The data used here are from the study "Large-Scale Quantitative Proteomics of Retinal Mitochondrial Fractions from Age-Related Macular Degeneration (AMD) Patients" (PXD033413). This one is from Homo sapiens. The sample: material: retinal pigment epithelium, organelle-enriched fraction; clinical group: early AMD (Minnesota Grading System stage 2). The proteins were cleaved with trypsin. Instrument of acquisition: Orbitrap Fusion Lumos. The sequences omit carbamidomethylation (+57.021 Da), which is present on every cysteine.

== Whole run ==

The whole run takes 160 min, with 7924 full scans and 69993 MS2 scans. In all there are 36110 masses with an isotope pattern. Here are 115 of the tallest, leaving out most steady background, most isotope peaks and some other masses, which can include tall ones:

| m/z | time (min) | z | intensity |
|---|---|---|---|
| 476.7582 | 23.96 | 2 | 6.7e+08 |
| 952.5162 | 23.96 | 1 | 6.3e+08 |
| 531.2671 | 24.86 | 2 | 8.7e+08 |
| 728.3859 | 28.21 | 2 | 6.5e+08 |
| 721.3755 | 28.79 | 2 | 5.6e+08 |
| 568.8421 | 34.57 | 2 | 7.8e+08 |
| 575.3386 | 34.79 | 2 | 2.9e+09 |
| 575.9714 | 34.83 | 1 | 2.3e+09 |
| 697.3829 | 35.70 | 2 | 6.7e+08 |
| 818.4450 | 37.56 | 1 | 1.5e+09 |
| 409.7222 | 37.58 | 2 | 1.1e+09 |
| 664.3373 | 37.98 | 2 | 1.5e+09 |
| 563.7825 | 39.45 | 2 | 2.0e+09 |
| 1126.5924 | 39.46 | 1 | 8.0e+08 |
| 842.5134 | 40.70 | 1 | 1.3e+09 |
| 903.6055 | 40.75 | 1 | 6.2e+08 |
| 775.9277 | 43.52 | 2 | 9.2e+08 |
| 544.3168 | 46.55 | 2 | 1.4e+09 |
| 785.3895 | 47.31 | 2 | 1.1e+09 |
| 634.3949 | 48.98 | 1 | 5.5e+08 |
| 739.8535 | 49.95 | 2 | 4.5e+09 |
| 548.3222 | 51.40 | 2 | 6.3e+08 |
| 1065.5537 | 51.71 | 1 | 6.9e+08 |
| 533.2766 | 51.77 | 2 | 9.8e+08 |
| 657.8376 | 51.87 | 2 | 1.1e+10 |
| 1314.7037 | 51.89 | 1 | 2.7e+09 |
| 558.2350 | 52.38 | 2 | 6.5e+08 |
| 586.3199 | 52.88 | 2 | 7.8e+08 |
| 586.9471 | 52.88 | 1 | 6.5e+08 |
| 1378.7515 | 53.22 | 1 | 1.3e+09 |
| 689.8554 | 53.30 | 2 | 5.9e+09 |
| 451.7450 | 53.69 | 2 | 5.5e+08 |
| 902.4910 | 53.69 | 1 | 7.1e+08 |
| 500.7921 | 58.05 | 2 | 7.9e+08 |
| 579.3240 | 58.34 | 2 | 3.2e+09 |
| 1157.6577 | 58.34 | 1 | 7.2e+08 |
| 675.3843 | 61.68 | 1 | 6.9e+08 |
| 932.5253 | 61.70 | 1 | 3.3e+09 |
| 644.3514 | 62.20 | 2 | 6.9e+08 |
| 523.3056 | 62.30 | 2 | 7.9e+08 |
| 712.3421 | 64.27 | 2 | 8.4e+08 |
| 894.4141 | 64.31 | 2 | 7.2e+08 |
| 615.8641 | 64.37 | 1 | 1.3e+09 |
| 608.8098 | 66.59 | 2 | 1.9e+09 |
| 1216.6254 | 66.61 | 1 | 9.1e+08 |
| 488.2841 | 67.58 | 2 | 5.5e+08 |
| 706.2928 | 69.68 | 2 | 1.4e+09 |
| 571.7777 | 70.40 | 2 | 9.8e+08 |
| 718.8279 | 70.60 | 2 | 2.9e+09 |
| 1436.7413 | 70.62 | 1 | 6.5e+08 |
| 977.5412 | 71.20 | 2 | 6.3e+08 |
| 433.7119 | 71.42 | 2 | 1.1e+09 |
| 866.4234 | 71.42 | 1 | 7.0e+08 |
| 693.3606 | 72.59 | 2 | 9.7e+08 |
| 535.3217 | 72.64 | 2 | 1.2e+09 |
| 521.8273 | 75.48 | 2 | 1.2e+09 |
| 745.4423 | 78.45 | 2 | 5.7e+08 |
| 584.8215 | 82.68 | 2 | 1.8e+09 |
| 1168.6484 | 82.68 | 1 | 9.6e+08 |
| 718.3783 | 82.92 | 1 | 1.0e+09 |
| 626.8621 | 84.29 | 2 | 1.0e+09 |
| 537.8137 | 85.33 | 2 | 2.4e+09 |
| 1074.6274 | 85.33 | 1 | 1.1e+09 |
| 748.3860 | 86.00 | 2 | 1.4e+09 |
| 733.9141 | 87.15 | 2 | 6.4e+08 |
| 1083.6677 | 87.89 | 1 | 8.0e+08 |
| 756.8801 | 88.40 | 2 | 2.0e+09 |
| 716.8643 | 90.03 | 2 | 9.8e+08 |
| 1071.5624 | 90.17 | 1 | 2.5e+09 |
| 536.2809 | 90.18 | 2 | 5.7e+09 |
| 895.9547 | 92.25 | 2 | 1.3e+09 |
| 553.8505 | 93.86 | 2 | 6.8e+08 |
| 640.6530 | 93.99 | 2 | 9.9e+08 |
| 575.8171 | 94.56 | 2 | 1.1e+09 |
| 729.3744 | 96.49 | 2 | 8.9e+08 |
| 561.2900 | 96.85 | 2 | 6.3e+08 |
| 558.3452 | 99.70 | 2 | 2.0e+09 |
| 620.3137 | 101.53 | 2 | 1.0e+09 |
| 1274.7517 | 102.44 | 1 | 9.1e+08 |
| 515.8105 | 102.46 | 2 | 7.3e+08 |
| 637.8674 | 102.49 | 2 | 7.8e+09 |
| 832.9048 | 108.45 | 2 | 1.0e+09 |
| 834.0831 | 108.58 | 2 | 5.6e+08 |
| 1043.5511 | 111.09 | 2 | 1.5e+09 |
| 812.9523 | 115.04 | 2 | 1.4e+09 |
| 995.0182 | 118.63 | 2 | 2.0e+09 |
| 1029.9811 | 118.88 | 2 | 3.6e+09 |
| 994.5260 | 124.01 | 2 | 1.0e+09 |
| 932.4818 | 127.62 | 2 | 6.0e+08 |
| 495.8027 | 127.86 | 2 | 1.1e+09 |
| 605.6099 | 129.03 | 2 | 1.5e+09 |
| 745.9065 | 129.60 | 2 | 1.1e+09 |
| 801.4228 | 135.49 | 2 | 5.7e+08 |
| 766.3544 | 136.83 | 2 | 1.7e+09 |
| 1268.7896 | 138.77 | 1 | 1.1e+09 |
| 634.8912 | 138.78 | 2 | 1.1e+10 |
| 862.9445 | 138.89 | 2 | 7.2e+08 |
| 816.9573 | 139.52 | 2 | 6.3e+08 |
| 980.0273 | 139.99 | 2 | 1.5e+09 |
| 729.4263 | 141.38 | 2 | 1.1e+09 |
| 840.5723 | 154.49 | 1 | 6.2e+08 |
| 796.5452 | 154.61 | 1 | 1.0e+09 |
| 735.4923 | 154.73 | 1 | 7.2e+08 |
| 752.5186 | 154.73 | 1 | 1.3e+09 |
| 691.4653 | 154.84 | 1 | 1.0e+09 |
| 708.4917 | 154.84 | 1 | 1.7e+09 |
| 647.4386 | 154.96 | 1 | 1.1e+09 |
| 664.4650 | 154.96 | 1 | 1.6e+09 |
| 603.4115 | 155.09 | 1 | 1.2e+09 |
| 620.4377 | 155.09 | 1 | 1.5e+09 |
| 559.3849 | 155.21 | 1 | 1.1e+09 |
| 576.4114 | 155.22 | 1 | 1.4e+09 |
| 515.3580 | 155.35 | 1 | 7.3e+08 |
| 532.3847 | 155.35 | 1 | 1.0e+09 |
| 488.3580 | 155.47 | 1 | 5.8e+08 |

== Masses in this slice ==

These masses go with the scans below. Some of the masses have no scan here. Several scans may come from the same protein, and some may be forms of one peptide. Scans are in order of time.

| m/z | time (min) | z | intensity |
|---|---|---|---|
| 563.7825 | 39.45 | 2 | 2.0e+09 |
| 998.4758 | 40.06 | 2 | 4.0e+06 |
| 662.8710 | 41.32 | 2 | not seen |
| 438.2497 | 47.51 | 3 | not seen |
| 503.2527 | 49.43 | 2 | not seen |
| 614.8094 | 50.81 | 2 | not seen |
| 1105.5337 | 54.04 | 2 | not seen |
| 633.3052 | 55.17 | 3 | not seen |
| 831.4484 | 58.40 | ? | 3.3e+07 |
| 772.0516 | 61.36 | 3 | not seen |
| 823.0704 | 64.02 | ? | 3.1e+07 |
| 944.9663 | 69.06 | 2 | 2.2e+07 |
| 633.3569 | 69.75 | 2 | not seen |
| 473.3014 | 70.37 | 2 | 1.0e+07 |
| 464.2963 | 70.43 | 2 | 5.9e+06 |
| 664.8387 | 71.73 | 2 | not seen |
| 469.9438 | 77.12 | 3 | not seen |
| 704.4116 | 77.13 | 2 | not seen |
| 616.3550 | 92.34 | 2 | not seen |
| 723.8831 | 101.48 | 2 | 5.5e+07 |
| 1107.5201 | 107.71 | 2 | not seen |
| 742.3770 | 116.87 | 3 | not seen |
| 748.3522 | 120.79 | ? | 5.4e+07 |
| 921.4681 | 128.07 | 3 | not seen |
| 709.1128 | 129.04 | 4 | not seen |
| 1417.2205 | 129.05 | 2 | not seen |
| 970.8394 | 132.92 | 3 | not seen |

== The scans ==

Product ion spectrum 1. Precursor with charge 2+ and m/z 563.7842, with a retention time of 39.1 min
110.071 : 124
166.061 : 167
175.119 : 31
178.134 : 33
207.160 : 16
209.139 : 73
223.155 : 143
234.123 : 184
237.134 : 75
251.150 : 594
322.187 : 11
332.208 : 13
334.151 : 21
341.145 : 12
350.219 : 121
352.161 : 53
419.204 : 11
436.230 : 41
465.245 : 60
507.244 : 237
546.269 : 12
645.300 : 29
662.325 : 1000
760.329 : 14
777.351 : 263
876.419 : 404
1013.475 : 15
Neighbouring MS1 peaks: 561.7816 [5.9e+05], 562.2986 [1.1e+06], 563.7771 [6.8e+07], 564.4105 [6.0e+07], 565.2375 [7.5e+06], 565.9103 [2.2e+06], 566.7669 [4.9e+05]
Candidate peptides:
1. LHVDPENFR (confident, 99%)
From: Hemoglobin subunit beta (HBB, P68871) (or a close relative)
Assignments:
ion	m/z
y1	175.12
y2	322.19
y3	436.23
y5	662.33
y6	777.35
y7	876.42
y8	1013.48
y8^2+	507.24
b2	251.15
b3	350.22
b4	465.25
y3-NH3	419.20
y5-NH3	645.30
y6-NH3	760.33
b3-H2O	332.21
a2	223.16
int HV-CO	209.14
int HV	237.13
int PEN	341.15
int HVD	352.16
Imm-H	110.07

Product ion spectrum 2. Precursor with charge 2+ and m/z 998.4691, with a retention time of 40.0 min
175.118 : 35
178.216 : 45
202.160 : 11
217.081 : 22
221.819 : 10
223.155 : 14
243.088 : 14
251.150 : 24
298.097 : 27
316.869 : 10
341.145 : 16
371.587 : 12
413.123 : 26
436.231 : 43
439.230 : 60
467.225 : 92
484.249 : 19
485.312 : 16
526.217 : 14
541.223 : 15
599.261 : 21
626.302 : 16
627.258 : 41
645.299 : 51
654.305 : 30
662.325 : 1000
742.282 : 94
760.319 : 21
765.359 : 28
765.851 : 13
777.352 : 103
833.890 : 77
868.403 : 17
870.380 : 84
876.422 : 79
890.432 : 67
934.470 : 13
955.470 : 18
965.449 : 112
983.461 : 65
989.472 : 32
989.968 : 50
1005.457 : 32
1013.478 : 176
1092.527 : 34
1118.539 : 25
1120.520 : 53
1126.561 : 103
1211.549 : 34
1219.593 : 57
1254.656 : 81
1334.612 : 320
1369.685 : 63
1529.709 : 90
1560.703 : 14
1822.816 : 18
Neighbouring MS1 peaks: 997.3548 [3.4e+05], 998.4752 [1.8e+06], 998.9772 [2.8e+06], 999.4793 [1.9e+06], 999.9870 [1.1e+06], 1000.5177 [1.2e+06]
Relative to scan 1, this peptide measures about 869.37 Da heavier. Shared peaks include that scan's y1, y3, y5, y6, y7 and y8. Shifted by that mass: scan 1's b2 to 1120.52 (b9 here), b3 to 1219.59 (b10 here), b4 to 1334.61 (b11 here).
Candidate peptides:
1. SELHCDKLHVDPENFR (confident, 99%)
From: Hemoglobin subunit beta (HBB, P68871) (or a close relative)
Assignments:
ion	m/z
y1	175.12
y3	436.23
y5	662.33
y6	777.35
y7	876.42
y8	1013.48
y9	1126.56
y10	1254.66
y11	1369.69
y12	1529.71
y12^2+	765.36
y13^2+	833.89
y14^2+	890.43
b2	217.08
b4	467.23
b5	627.26
b6	742.28
b7	870.38
b8	983.46
b9	1120.52
b10	1219.59
b11	1334.61
b13	1560.70
y5-NH3	645.30
y6-NH3	760.32
b8-H2O	965.45
a4	439.23
a5	599.26
a8	955.47
a9	1092.53
prec-H2O^2+	989.47
int LH-CO	223.16
int LH	251.15
int HC	298.10
int PEN	341.15
int HCD	413.12
prec-H2O^2+ M+1	989.97

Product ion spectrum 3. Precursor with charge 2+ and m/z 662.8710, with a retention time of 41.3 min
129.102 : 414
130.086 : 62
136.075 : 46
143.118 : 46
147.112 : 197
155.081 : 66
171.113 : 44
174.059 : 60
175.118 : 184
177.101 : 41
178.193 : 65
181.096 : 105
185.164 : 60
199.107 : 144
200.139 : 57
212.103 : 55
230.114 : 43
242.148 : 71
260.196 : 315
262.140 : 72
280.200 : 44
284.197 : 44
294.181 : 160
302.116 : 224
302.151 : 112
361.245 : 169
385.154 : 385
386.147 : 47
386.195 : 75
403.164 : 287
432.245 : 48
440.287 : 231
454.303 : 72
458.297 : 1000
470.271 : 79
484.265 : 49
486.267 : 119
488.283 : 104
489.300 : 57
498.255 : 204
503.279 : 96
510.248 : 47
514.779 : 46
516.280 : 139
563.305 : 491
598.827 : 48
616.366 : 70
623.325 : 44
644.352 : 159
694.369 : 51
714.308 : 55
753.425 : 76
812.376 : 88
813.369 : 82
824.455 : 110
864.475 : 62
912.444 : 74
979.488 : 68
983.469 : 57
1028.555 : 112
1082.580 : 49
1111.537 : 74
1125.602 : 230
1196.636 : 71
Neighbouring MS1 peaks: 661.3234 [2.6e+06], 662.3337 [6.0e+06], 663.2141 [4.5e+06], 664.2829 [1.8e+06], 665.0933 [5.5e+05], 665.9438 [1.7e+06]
Candidate peptides:
1. KAPGFAHLAGLDK (confident, 99%)
From: NADH dehydrogenase [ubiquinone] iron-sulfur protein 2, mitochondrial (NDUFS2, O75306)
Assignments:
ion	m/z
y1	147.11
y2	262.14
y4	432.25
y5	503.28
y6	616.37
y7	753.43
y8	824.46
y9^2+	486.27
y10	1028.56
y10^2+	514.78
y11	1125.60
y11^2+	563.31
y12	1196.64
y12^2+	598.83
b2	200.14
y1-H2O	129.10
y1-NH3	130.09
int LAG	242.15
int PGF	302.15
int PGFAH	510.25
int PGFAHL	623.33

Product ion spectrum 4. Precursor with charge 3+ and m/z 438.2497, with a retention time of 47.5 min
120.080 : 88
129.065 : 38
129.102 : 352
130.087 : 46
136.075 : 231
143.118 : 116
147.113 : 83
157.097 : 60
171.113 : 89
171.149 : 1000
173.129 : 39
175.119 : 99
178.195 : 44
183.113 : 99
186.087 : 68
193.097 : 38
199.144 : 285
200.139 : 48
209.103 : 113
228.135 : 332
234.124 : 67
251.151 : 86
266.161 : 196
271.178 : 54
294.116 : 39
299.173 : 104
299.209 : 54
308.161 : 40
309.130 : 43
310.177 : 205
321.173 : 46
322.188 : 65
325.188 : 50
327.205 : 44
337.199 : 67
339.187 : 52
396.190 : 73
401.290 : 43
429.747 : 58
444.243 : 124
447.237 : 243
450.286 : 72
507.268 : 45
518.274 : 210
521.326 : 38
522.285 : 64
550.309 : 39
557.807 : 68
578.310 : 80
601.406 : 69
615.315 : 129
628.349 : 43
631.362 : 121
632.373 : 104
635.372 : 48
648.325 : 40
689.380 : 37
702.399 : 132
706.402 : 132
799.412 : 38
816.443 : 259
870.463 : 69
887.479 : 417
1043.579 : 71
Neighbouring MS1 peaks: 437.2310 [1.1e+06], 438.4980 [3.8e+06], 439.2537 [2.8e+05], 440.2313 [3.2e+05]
Candidate peptides:
1. VVAGVANALAHKY (confident, 99%)
From: Hemoglobin subunit beta (HBB, P68871) (or a close relative)
Assignments:
ion	m/z
y2	310.18
y3	447.24
y4	518.27
y5	631.36
y6	702.40
y7	816.44
y8	887.48
y8^2+	444.24
y10	1043.58
y10^2+	522.29
y11^2+	557.81
b2	199.14
b4	327.21
y7-NH3	799.41
y8-NH3	870.46
a2	171.15
a4	299.21
int AG	129.07
int GV-CO	129.10
int VA-CO	143.12
int GV	157.10
int VA	171.11
int AN	186.09
int AH	209.10
int VAG	228.14
int HK	266.16
int NAL	299.17
int LAH	322.19
int AHK	337.20
int LAHK	450.29
Imm-Y	136.08

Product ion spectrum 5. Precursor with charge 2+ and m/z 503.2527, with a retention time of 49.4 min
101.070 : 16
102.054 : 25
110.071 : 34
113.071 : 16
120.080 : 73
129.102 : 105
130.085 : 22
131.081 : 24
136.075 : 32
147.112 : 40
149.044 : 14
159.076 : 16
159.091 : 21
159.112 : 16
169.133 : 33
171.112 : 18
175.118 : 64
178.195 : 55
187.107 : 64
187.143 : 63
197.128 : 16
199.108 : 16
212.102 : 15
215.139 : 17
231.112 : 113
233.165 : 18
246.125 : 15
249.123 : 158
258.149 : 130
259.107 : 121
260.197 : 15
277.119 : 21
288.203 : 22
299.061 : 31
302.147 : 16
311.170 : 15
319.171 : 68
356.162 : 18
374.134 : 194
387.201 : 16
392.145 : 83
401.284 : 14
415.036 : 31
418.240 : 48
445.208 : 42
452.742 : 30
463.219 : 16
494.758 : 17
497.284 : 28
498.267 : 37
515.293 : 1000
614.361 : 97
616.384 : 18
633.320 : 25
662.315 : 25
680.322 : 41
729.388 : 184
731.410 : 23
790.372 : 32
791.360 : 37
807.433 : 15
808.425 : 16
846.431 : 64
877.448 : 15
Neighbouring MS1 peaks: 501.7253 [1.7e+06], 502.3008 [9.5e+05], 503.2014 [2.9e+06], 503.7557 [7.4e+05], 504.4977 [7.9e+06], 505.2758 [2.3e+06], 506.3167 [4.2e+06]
Candidate peptides:
1. EFDVPVGSR (confident, 99%)
From: NADH dehydrogenase [ubiquinone] iron-sulfur protein 2, mitochondrial (NDUFS2, O75306)
Assignments:
ion	m/z
y1	175.12
y3	319.17
y4	418.24
y5	515.29
y5^2+	258.15
y6	614.36
y7	729.39
b2	277.12
b3	392.15
y3-NH3	302.15
y5-H2O	497.28
y5-NH3	498.27
b2-H2O	259.11
b3-H2O	374.13
a1	102.05
a2	249.12
int VP-CO	169.13
int VP	197.13
Imm-F	120.08

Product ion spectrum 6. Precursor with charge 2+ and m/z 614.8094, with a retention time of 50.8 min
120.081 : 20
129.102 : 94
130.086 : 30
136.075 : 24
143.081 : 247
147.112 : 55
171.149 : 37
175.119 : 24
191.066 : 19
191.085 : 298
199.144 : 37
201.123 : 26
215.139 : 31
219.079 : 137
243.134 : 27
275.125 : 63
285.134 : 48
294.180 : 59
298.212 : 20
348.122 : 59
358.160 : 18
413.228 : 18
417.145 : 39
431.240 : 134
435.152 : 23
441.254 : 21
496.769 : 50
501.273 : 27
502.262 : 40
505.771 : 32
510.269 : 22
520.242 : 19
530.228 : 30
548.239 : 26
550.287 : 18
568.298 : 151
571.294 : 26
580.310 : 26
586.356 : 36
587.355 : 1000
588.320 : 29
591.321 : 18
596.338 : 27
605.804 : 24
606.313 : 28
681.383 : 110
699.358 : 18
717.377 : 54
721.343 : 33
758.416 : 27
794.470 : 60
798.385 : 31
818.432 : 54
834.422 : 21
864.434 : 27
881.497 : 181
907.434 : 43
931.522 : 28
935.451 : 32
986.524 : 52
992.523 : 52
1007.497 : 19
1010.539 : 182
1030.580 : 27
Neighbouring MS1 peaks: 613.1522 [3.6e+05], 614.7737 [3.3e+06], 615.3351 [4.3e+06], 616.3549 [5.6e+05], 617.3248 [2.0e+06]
Candidate peptides:
1. SMESLIHHFK (confident, 99%)
From: NADH dehydrogenase [ubiquinone] iron-sulfur protein 2, mitochondrial (NDUFS2, O75306)
Assignments:
ion	m/z
y1	147.11
y2	294.18
y3	431.24
y4	568.30
y5	681.38
y6	794.47
y7	881.50
y7^2+	441.25
y8	1010.54
y8^2+	505.77
y9^2+	571.29
b2	219.08
b3	348.12
b4	435.15
b5	548.24
b7	798.39
y1-H2O	129.10
y1-NH3	130.09
y3-H2O	413.23
y4-H2O	550.29
y8-H2O	992.52
y8-H2O^2+	496.77
b4-H2O	417.15
b5-H2O	530.23
a2	191.09
a5	520.24
prec-H2O^2+	605.80
int SL	201.12
int HH	275.13
int HF	285.13
Imm-F	120.08

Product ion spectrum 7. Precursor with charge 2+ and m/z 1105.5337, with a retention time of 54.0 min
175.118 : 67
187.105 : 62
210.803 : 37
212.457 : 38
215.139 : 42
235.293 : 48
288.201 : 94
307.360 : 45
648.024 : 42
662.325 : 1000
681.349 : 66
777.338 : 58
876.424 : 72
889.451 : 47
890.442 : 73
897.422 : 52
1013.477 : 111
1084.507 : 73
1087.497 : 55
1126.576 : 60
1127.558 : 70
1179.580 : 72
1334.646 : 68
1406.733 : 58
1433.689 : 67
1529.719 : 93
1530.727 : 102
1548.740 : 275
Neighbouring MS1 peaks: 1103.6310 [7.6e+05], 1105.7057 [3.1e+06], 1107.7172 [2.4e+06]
Compared with scan 2, the neutral mass is about 214.13 Da heavier. Recurring here: scan 2's y1, y5, y6, y7, y8, y9, y12 and y14^2+. Moved by the same mass: scan 2's b4 to 681.35 (b6 here), b7 to 1084.51 (b9 here), b9 to 1334.65 (b11 here), b11 to 1548.74 (b13 here).
Candidate peptides:
1. TLSELHCDKLHVDPENFR (confident, 99%)
From: Hemoglobin subunit beta (HBB, P68871) (or a close relative)
Assignments:
ion	m/z
y1	175.12
y5	662.33
y6	777.34
y7	876.42
y8	1013.48
y9	1126.58
y12	1529.72
y14^2+	890.44
b2	215.14
b6	681.35
b9	1084.51
b11	1334.65
b13	1548.74
b10-H2O	1179.58
b13-H2O	1530.73

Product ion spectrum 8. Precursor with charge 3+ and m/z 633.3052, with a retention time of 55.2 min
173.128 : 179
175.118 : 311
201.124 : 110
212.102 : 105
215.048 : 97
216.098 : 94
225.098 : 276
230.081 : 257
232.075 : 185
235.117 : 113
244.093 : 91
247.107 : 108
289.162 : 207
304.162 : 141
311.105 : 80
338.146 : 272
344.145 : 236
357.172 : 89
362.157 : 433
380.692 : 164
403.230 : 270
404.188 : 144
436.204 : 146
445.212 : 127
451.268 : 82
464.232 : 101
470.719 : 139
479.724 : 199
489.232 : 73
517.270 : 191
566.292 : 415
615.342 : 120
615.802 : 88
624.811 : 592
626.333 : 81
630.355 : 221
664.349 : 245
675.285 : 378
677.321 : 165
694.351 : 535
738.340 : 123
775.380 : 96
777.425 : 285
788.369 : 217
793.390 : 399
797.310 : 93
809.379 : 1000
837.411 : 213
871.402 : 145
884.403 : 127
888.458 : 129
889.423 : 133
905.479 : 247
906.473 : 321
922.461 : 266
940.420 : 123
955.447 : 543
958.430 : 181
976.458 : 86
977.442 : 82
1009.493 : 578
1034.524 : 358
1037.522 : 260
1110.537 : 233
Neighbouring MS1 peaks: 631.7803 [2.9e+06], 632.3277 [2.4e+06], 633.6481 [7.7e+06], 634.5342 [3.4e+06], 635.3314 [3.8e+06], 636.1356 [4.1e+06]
Candidate peptides:
1. SHHPTDITSLDQYVER (confident, 99%)
From: Endoplasmin (HSP90B1, P14625)
Assignments:
ion	m/z
y1	175.12
y2	304.16
y3	403.23
y4	566.29
y5	694.35
y6	809.38
y7	922.46
y8	1009.49
y9	1110.54
y14^2+	837.41
b2	225.10
b3	362.16
b6	675.29
b6^2+	338.15
b7	788.37
b8	889.42
b8^2+	445.21
y5-NH3	677.32
b3-H2O	344.15
b8-H2O	871.40
b8-H2O^2+	436.20
b9-H2O	958.43
b9-H2O^2+	479.72
int SL-CO	173.13
int SL	201.12
int DQ-CO	216.10
int HP	235.12
int DQ	244.09

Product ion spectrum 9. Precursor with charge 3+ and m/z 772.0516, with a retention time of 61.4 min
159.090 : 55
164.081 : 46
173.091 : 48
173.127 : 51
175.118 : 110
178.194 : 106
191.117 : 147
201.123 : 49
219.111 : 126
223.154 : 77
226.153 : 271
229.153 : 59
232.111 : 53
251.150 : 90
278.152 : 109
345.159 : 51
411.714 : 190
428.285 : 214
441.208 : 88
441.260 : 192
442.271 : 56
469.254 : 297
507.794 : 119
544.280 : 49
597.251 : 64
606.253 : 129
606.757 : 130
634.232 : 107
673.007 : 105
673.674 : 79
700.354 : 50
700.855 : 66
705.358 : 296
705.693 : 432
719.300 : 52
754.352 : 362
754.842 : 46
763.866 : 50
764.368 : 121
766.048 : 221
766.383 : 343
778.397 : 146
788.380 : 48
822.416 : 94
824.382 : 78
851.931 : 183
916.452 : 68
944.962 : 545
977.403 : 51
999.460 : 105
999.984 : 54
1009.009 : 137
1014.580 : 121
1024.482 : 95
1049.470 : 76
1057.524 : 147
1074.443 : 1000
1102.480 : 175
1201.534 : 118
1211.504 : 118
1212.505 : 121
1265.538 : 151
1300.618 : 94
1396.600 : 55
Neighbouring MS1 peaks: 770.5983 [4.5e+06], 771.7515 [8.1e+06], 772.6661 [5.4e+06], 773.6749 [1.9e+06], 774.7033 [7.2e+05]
Candidate peptides:
1. EAPKGEFGVYLVSDGSSRPYR (confident, 99%)
From: NADH dehydrogenase [ubiquinone] iron-sulfur protein 2, mitochondrial (NDUFS2, O75306)
Assignments:
ion	m/z
y1	175.12
y7	822.42
y7^2+	411.71
y9	1024.48
y12^2+	700.35
y14^2+	778.40
y15^2+	851.93
y16^2+	916.45
y17^2+	944.96
y18^2+	1009.01
y18^3+	673.01
y19^3+	705.36
a2	173.09
prec-H2O^3+	766.05
prec-NH3^3+	766.38
y12^2+ M+1	700.86
y19^3+ M+1	705.69

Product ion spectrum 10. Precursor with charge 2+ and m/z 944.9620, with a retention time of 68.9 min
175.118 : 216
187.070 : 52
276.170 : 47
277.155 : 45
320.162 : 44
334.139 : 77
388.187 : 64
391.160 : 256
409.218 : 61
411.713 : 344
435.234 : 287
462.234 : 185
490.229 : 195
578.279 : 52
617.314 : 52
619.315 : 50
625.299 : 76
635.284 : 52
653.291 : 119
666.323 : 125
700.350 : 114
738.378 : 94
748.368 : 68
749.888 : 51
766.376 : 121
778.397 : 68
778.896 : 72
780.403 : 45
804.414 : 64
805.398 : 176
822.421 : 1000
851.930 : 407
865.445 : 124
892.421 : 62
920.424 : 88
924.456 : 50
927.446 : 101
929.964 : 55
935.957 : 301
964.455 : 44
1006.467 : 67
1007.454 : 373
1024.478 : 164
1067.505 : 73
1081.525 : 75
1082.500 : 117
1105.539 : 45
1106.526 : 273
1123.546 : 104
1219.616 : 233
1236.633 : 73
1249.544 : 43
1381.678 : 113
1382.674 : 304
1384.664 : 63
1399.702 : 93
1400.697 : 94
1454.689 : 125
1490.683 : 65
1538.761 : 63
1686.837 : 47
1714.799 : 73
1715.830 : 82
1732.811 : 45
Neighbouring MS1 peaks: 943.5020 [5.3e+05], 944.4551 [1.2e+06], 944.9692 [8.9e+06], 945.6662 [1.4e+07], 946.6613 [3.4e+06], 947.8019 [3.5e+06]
Compared with scan 9, this peptide measures about 425.22 Da lighter. Shared peaks include that scan's y1, y7, y9, y12^2+, y14^2+ and y15^2+.
Candidate peptides:
1. GEFGVYLVSDGSSRPYR (confident, 99%)
From: NADH dehydrogenase [ubiquinone] iron-sulfur protein 2, mitochondrial (NDUFS2, O75306)
Assignments:
ion	m/z
y1	175.12
y3	435.23
y7	822.42
y9	1024.48
y10	1123.55
y11	1236.63
y12	1399.70
y12^2+	700.35
y13^2+	749.89
y14^2+	778.40
y15^2+	851.93
b2	187.07
b3	334.14
b4	391.16
b5	490.23
b6	653.29
b7	766.38
b8	865.45
b10	1067.51
b14	1454.69
b16	1714.80
y7-H2O	804.41
y7-NH3	805.40
y8-NH3	920.42
y9-H2O	1006.47
y9-NH3	1007.45
y10-H2O	1105.54
y12-H2O	1381.68
y12-NH3	1382.67
y14-NH3	1538.76
b6-H2O	635.28
b7-H2O	748.37
a5	462.23
a6	625.30
a7	738.38
prec-H2O^2+	935.96
int YL	277.16
int GVY	320.16
y14^2+ M+1	778.90
y12 M+1	1400.70

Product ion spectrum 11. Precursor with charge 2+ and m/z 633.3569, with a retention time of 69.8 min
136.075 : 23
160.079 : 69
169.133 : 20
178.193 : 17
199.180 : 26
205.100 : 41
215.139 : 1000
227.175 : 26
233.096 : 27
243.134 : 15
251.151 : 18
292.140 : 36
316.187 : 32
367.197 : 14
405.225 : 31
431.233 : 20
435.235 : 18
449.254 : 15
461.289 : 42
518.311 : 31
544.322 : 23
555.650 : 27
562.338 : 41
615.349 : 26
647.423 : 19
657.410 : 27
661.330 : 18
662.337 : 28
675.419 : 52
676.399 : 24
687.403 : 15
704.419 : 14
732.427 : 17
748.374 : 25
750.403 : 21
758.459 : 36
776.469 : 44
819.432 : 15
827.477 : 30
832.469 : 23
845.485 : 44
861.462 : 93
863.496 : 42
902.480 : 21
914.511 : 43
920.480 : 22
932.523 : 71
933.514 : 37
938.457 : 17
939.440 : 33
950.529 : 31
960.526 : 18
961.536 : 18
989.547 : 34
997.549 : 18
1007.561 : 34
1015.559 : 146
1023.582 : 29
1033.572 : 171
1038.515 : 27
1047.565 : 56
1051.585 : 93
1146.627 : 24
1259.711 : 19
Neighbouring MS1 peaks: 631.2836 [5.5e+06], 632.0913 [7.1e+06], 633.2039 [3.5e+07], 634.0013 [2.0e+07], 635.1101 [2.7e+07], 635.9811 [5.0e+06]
Candidate peptides:
1. LPLHTLTSSTPV (confident, 99%)
From: Transmembrane protein 11, mitochondrial (TMEM11, P17152)
Assignments:
ion	m/z
y2	215.14
y3	316.19
b4	461.29
b5	562.34
b6	675.42
b7	776.47
b8	863.50
b9	950.53
b10	1051.59
b5-H2O	544.32
b6-H2O	657.41
b7-H2O	758.46
b8-H2O	845.49
b9-H2O	932.52
b10-H2O	1033.57
a6	647.42
a10	1023.58
int LH	251.15
int PLHT	449.25

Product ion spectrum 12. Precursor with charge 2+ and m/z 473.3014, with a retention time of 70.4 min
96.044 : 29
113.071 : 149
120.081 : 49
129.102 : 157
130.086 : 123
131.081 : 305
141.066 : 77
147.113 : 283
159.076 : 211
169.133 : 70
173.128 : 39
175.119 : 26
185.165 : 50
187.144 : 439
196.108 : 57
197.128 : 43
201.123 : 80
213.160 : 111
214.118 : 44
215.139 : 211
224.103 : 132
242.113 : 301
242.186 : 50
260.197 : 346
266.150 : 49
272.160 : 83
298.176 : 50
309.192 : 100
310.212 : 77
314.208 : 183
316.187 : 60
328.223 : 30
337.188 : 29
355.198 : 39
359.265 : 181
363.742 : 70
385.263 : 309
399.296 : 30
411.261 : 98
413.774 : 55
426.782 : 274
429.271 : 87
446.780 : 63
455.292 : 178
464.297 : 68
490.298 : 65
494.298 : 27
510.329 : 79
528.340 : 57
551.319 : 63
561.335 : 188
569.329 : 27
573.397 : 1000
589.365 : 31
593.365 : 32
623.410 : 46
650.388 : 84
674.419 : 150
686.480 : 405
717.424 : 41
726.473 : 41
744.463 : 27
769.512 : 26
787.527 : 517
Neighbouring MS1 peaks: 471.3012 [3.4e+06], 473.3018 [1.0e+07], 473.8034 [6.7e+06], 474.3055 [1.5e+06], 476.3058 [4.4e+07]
Candidate peptides:
1. GTTITLVLK (confident, 99%)
From: Endoplasmin (HSP90B1, P14625)
Assignments:
ion	m/z
y1	147.11
y2	260.20
y3	359.27
y5	573.40
y6	686.48
y7	787.53
b2	159.08
y1-H2O	129.10
y1-NH3	130.09
y2-H2O	242.19
y7-H2O	769.51
y7-H2O^2+	385.26
b2-H2O	141.07
b3-H2O	242.11
b4-H2O	355.20
b6-H2O	569.33
a2	131.08
prec-H2O^2+	464.30
int LV-CO	185.17
int TI-CO	187.14
int TI-H2O	197.13
int LV	213.16
int TI	215.14
int TTI-H2O	298.18
int ITL-H2O	310.21
int TLV	314.21
int TTI	316.19
int ITL	328.22
int TITL	429.27

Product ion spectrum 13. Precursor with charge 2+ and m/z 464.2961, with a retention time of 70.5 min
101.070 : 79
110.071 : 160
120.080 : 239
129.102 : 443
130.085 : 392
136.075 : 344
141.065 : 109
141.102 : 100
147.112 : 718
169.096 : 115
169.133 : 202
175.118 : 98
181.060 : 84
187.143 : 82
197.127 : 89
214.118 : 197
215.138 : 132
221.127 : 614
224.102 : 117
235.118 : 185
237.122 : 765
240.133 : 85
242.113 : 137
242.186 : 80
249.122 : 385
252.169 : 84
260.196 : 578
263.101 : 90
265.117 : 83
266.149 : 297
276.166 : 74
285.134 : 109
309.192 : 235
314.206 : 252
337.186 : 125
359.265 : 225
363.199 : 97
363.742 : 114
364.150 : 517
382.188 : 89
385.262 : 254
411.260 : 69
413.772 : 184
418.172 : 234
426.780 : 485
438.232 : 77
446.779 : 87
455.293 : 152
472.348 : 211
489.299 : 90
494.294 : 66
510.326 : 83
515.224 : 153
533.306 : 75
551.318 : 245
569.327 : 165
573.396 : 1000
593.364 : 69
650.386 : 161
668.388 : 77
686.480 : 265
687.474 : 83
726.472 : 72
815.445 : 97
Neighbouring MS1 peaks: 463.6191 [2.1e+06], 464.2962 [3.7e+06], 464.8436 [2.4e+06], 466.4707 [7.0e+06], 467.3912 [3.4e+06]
Candidate peptides:
1. GTT(-18.01)ITLVLK (possible, 50%)
2. GT(-18.01)TITLVLK (possible, 40%)
From: Endoplasmin (HSP90B1, P14625)
Assignments (best match):
ion	m/z
y1	147.11
y2	260.20
y3	359.27
y4	472.35
y5	573.40
y6	686.48
y7^2+	385.26
b3	242.11
b6	569.33
y1-H2O	129.10
y1-NH3	130.09
y2-H2O	242.19
y8-H2O^2+	426.78
b2-H2O	141.07
b3-H2O	224.10
b4-H2O	337.19
b5-H2O	438.23
b6-H2O	551.32
b7-H2O	650.39
a3	214.12
prec-H2O^2+	455.29
int T(-18.01)I-CO	169.13
int IT-CO	187.14
int T(-18.01)I	197.13
int IT	215.14
int TLV	314.21
int T(-18.01)ITL	411.26

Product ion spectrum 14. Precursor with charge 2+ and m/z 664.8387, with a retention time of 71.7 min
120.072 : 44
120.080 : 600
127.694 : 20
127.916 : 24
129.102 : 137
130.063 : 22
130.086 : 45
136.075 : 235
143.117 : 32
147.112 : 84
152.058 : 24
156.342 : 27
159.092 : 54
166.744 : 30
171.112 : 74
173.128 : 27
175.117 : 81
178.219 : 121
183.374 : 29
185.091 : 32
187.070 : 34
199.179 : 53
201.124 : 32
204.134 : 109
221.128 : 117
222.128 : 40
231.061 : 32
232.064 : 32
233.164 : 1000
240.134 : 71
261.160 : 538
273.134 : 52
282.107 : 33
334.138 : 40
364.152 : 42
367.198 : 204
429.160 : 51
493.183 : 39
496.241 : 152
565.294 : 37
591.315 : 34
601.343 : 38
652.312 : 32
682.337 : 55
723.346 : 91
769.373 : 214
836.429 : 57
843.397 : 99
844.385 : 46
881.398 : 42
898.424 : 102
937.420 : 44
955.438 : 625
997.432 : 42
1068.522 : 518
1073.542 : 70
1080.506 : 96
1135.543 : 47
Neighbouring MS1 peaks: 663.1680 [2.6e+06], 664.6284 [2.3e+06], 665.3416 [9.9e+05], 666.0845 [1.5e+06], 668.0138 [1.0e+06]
Candidate peptides:
1. FLLGESSVEYGK (confident, 99%)
From: Fatty acid desaturase 3 (FADS3, Q9Y5Q0)
Assignments:
ion	m/z
y1	147.11
y2	204.13
y3	367.20
y4	496.24
y6	682.34
y7	769.37
y8	898.42
y9	955.44
y10	1068.52
b2	261.16
y1-H2O	129.10
y1-NH3	130.09
y8-NH3	881.40
y9-H2O	937.42
a2	233.16
int LG-CO	143.12
int LG	171.11
int GE	187.07
Imm-F	120.08
Imm-Y	136.08

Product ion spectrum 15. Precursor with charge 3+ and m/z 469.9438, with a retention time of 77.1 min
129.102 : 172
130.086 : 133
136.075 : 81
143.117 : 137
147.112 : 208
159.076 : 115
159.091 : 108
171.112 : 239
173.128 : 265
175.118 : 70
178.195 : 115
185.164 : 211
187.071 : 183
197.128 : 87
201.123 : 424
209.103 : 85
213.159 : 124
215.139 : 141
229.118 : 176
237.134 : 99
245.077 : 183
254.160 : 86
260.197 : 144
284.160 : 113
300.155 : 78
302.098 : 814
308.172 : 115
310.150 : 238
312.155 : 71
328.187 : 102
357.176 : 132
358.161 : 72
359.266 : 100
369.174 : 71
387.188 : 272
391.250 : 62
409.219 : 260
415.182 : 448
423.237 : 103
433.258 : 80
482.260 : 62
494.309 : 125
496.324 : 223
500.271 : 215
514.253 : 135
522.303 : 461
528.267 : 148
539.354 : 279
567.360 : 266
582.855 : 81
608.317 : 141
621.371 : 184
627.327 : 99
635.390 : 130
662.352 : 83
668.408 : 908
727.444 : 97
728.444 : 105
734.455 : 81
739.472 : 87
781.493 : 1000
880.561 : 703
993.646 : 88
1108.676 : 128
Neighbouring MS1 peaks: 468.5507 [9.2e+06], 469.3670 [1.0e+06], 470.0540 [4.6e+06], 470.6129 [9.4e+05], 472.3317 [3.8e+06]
Candidate peptides:
1. LGEDIVITAHVLK (confident, 99%)
From: Acyl-coenzyme A thioesterase 13 (ACOT13, Q9NPJ3)
Assignments:
ion	m/z
y1	147.11
y2	260.20
y3	359.27
y4	496.32
y5	567.36
y6	668.41
y7	781.49
y7^2+	391.25
y8	880.56
y9	993.65
y10	1108.68
b2	171.11
b3	300.16
b4	415.18
b5	528.27
y1-H2O	129.10
y1-NH3	130.09
a2	143.12
a4	387.19
a5	500.27
int GE-CO	159.08
int IV-CO	185.16
int GE	187.07
int IT-H2O	197.13
int DI-CO	201.12
int AH	209.10
int IV	213.16
int IT	215.14
int DI	229.12
int HV	237.13
int ED	245.08
int GED	302.10
int AHV	308.17
int TAH	310.15
int DIV	328.19
int EDI	358.16
int TAHV	409.22
int ITAH	423.24

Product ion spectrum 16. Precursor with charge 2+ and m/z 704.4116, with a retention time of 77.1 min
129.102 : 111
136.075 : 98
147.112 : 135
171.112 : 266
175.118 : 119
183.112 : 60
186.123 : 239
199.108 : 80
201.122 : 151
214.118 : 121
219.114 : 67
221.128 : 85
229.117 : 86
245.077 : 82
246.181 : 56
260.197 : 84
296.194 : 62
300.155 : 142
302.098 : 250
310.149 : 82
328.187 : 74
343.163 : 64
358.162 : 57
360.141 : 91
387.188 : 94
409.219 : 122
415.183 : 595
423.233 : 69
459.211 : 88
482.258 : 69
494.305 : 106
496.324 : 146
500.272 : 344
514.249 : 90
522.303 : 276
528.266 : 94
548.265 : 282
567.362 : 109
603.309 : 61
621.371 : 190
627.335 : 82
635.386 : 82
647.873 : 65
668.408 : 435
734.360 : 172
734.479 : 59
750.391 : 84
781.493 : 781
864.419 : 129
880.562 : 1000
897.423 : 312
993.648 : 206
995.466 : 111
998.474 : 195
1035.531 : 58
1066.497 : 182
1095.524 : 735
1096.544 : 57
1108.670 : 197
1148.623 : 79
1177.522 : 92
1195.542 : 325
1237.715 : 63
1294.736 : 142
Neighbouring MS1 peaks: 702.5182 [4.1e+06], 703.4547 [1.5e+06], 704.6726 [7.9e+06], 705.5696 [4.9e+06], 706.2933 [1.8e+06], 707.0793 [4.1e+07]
Same neutral mass as scan 15, in a different charge state and at about the same time. Recurring here: that scan's y2, y4, y5, y6, y7, y8, y9 and y10.
Candidate peptides:
1. LGEDIVITAHVLK (confident, 99%)
From: Acyl-coenzyme A thioesterase 13 (ACOT13, Q9NPJ3)
Assignments:
ion	m/z
y1	147.11
y2	260.20
y4	496.32
y5	567.36
y6	668.41
y7	781.49
y8	880.56
y9	993.65
y10	1108.67
y11	1237.72
y12	1294.74
y12^2+	647.87
b2	171.11
b3	300.16
b4	415.18
b5	528.27
b6	627.34
b11	1148.62
y1-H2O	129.10
a4	387.19
a5	500.27
int DI-CO	201.12
int DI	229.12
int ED	245.08
int GED	302.10
int TAH	310.15
int DIV	328.19
int EDI	358.16
int TAHV	409.22
int ITAH	423.23

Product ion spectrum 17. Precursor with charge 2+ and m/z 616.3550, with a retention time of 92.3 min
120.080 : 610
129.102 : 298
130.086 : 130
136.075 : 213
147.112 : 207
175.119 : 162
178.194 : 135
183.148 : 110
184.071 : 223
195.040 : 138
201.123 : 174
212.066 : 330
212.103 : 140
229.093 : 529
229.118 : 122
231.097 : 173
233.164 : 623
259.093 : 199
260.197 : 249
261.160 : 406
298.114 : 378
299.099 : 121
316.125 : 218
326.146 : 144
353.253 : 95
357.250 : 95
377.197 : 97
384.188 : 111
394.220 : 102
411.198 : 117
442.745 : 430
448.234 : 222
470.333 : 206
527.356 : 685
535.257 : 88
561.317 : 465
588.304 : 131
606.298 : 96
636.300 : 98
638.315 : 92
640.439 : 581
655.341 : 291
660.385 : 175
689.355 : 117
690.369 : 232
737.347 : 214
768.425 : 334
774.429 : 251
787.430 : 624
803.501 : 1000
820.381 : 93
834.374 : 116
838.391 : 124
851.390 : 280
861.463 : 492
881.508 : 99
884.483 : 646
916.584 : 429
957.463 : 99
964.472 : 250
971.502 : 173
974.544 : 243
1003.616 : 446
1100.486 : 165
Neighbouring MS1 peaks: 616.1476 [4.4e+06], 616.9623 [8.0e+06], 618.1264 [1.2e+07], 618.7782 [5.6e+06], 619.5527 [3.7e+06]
Candidate peptides:
1. NNSLYLGPILK (confident, 99%)
From: Short-chain specific acyl-CoA dehydrogenase, mitochondrial (ACADS, P16219)
Assignments:
ion	m/z
y1	147.11
y2	260.20
y4	470.33
y5	527.36
y6	640.44
y7	803.50
y8	916.58
y9	1003.62
b2	229.09
b3	316.13
y1-H2O	129.10
y1-NH3	130.09
b2-NH3	212.07
b3-H2O	298.11
b3-NH3	299.10
b4-H2O	411.20
Imm-Y	136.08

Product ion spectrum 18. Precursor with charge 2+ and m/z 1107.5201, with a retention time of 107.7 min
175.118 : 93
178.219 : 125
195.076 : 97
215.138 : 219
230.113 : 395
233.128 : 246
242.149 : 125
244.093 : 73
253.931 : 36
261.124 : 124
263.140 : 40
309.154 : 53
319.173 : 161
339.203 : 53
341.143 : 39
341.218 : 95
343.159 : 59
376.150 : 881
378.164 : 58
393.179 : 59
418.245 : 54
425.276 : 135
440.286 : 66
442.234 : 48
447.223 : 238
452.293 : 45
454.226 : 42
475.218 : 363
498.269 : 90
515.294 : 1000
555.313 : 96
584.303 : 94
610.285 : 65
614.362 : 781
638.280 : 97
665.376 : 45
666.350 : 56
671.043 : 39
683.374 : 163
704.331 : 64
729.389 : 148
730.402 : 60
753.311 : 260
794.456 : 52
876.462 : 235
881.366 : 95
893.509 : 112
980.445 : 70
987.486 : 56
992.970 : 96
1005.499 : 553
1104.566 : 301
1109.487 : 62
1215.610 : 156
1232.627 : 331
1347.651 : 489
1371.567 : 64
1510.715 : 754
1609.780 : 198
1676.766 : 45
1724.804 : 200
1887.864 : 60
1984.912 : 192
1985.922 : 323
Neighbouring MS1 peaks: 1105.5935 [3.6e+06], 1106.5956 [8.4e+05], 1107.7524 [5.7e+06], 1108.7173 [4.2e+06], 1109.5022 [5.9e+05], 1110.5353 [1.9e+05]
Compared with scan 5, this peptide measures about 1208.53 Da heavier. Shared peaks include that scan's y1, y3, y4, y5, y6 and y7.
Candidate peptides:
1. TQPYDVYDQVEFDVPVGSR (confident, 99%)
From: NADH dehydrogenase [ubiquinone] iron-sulfur protein 2, mitochondrial (NDUFS2, O75306)
Assignments:
ion	m/z
y1	175.12
y3	319.17
y4	418.25
y5	515.29
y6	614.36
y7	729.39
y8	876.46
y9	1005.50
y10	1104.57
y11	1232.63
y12	1347.65
y13	1510.72
y14	1609.78
y15	1724.80
y16	1887.86
y17	1984.91
y17^2+	992.97
b2	230.11
b6	704.33
y5-NH3	498.27
y9-H2O	987.49
y11-NH3	1215.61
b3-H2O	309.15
int PY-CO	233.13
int DQ	244.09
int PY	261.12
int VY	263.14
int DQV	343.16
int PYD	376.15
int YDV	378.16
int PYDV	475.22
int PYDVY	638.28
int PYDVYD	753.31
y17 M+1	1985.92

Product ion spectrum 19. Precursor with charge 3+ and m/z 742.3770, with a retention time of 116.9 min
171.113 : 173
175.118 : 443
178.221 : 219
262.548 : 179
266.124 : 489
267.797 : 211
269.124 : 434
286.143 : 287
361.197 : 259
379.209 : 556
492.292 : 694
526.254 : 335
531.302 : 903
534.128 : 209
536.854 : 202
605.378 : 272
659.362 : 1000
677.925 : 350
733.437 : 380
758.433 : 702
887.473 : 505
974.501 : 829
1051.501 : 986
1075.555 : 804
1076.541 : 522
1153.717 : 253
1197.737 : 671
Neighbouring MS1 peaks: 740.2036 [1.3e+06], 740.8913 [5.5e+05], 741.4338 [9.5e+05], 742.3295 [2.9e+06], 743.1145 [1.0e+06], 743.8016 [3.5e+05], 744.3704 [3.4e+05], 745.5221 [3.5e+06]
Candidate peptides:
1. AGHLILSDEDVTSEVQGLWR (confident, 99%)
From: Plexin-B1 (PLXNB1, O43157)
Assignments:
ion	m/z
y1	175.12
y2	361.20
y4	531.30
y5	659.36
y6	758.43
y7	887.47
y8	974.50
y9	1075.56
b3	266.12
b4	379.21
b5	492.29
b6	605.38
b10	1051.50
b10^2+	526.25
int GL	171.11

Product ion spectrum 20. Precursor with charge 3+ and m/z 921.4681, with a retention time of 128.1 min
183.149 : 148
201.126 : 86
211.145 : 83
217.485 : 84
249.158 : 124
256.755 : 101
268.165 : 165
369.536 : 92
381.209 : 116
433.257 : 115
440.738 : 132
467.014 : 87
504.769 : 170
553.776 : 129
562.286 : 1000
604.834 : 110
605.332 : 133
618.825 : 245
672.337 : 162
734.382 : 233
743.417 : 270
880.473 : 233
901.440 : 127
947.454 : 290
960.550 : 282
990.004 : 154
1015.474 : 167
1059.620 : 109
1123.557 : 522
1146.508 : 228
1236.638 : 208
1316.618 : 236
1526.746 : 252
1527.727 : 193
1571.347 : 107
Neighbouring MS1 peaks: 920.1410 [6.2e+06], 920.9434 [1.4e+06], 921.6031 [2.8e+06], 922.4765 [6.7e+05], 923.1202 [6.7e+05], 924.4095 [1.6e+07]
Candidate peptides:
1. YIRPGGVHQDLPLGLMDDIYQFSK (probable, 90%)
From: NADH dehydrogenase [ubiquinone] iron-sulfur protein 2, mitochondrial (NDUFS2, O75306)
Assignments:
ion	m/z
y3	381.21
y5	672.34
y8	1015.47
y9	1146.51
y11	1316.62
y13	1526.75
b3	433.26
b7	743.42
b8	880.47
b8^2+	440.74
b9^2+	504.77
b10	1123.56
b10^2+	562.29
b11	1236.64
b11^2+	618.83
b10-NH3^2+	553.78
a2	249.16
int LP-CO	183.15
int LP	211.15
int PLG	268.17

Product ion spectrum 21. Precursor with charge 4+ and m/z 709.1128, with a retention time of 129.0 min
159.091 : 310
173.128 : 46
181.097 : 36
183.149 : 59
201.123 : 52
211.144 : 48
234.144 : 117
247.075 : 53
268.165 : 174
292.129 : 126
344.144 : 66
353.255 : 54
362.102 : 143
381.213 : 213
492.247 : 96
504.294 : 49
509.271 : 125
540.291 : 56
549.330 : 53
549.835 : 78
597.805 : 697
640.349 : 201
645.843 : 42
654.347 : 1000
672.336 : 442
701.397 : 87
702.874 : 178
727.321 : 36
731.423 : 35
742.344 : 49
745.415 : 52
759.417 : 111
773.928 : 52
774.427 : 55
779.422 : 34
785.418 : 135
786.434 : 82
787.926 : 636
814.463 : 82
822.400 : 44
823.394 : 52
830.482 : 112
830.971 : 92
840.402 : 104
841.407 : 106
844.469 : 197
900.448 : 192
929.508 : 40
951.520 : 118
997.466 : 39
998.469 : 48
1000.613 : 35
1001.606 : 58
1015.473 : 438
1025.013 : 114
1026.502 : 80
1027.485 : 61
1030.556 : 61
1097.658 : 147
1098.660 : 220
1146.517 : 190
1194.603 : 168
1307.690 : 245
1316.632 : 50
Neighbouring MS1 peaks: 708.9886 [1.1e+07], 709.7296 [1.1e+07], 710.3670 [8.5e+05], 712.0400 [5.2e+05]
Compared with scan 20, this peptide measures about 71.04 Da heavier. Recurring here: scan 20's y3, y5, y8, y9 and y11. Shifted by that mass, divided by the ion's charge: that scan's b3 to 504.29 (b4 here), b7 to 814.46 (b8 here), b8 to 951.52 (b9 here), b9^2+ to 540.29 (b10^2+ here), b10 to 1194.60 (b11 here).
Candidate peptides:
1. AYIRPGGVHQDLPLGLMDDIYQFSK (confident, 99%)
From: NADH dehydrogenase [ubiquinone] iron-sulfur protein 2, mitochondrial (NDUFS2, O75306)
Assignments:
ion	m/z
y2	234.14
y3	381.21
y4	509.27
y5	672.34
y6	785.42
y7	900.45
y8	1015.47
y9	1146.52
y11	1316.63
b4	504.29
b8	814.46
b9	951.52
b10^2+	540.29
b11	1194.60
b11^2+	597.81
b12	1307.69
b12^2+	654.35
b13^2+	702.87
b14^2+	759.42
b15^2+	787.93
b16^2+	844.47
b19^2+	1025.01
y4-NH3	492.25
y8-H2O	997.47
int LP-CO	183.15
int LP	211.14
int MD	247.08
int PLG	268.17
int YQ	292.13
int DDI	344.14
int MDD	362.10
y8-H2O M+1	998.47

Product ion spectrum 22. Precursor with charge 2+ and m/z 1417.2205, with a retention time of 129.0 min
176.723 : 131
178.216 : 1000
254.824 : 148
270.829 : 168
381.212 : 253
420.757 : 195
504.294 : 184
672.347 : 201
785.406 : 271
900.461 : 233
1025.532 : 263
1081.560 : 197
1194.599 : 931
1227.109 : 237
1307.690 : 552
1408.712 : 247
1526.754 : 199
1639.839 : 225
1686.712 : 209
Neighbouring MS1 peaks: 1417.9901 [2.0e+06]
The same neutral mass as scan 21, at another charge and at about the same time. The peaks in common include that scan's b4, b11, b12, y3, y5, y6 and y7.
Candidate peptides:
1. AYIRPGGVHQDLPLGLMDDIYQFSK (probable, 90%)
From: NADH dehydrogenase [ubiquinone] iron-sulfur protein 2, mitochondrial (NDUFS2, O75306)
Assignments:
ion	m/z
y3	381.21
y5	672.35
y6	785.41
y7	900.46
y13	1526.75
y14	1639.84
b4	504.29
b11	1194.60
b12	1307.69
b20^2+	1081.56
b22^2+	1227.11
prec-NH3^2+	1408.71

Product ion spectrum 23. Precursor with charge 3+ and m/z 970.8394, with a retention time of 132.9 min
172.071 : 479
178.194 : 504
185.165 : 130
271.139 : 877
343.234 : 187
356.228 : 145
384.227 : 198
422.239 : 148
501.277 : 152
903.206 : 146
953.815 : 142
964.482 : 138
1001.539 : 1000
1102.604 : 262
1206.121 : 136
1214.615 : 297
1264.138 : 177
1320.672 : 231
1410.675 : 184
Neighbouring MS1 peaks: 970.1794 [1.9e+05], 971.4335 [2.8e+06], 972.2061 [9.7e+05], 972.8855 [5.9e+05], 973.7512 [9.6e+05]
Candidate peptides:
1. GNVLVCVLAHHFGKEFTPPVQAAYQK (possible, 60%)
From: Hemoglobin subunit beta (HBB, P68871) (or a close relative), if the peptide is right
Assignments:
ion	m/z
y9	1001.54
y9^2+	501.28
y10	1102.60
y21^2+	1214.62
y22^2+	1264.14
y23^2+	1320.67
b2	172.07
b3	271.14
b4	384.23
y21-NH3^2+	1206.12
a4	356.23
int PPVQ	422.24

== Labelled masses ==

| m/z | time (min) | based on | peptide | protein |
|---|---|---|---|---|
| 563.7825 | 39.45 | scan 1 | LHVDPENFR | HBB (or a close relative) |
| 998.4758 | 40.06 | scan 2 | SELHCDKLHVDPENFR | HBB (or a close relative) |
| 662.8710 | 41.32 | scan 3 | KAPGFAHLAGLDK | NDUFS2 |
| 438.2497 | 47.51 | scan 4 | VVAGVANALAHKY | HBB (or a close relative) |
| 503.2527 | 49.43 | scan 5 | EFDVPVGSR | NDUFS2 |
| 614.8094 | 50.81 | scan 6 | SMESLIHHFK | NDUFS2 |
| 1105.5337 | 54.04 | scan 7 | TLSELHCDKLHVDPENFR | HBB (or a close relative) |
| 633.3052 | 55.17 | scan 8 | SHHPTDITSLDQYVER | HSP90B1 |
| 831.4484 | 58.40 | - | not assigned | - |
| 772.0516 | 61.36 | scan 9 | EAPKGEFGVYLVSDGSSRPYR | NDUFS2 |
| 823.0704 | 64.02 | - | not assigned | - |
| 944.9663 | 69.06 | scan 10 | GEFGVYLVSDGSSRPYR | NDUFS2 |
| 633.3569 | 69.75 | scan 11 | LPLHTLTSSTPV | TMEM11 |
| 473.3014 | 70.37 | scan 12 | GTTITLVLK | HSP90B1 |
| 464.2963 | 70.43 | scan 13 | GTT(-18.01)ITLVLK (site uncertain) | HSP90B1 |
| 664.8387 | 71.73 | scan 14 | FLLGESSVEYGK | FADS3 |
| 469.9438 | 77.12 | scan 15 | LGEDIVITAHVLK | ACOT13 |
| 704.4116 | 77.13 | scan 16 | LGEDIVITAHVLK | ACOT13 |
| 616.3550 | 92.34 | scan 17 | NNSLYLGPILK | ACADS |
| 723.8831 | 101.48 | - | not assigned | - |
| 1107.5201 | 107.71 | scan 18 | TQPYDVYDQVEFDVPVGSR | NDUFS2 |
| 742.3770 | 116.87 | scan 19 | AGHLILSDEDVTSEVQGLWR | PLXNB1 |
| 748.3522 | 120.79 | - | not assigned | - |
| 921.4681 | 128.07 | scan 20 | YIRPGGVHQDLPLGLMDDIYQFSK | NDUFS2 |
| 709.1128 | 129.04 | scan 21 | AYIRPGGVHQDLPLGLMDDIYQFSK | NDUFS2 |
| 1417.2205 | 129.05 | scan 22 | AYIRPGGVHQDLPLGLMDDIYQFSK | NDUFS2 |
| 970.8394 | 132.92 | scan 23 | GNVLVCVLAHHFGKEFTPPVQAAYQK (uncertain) | HBB (or a close relative), if the peptide is right |

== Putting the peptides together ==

- Scans 1, 2, 4 and 7: 4 peptides of Hemoglobin subunit beta (HBB, P68871). These scans cover residues 88-105 and 134-146 of its 147 residues. 3 of the peptides could also come from a close relative. Scan 23 may belong here too.
- Scans 3, 5, 6, 9, 10, 18, 20, 21 and 22: 8 peptides of NADH dehydrogenase [ubiquinone] iron-sulfur protein 2, mitochondrial (NDUFS2, O75306). These scans cover residues 225-249, 305-323, 374-383, 401-421 and 425-437 of its 463 residues.
- Scans 8, 12 and 13: 2 peptides of Endoplasmin (HSP90B1, P14625). These scans cover residues 244-252 and 515-530 of its 803 residues.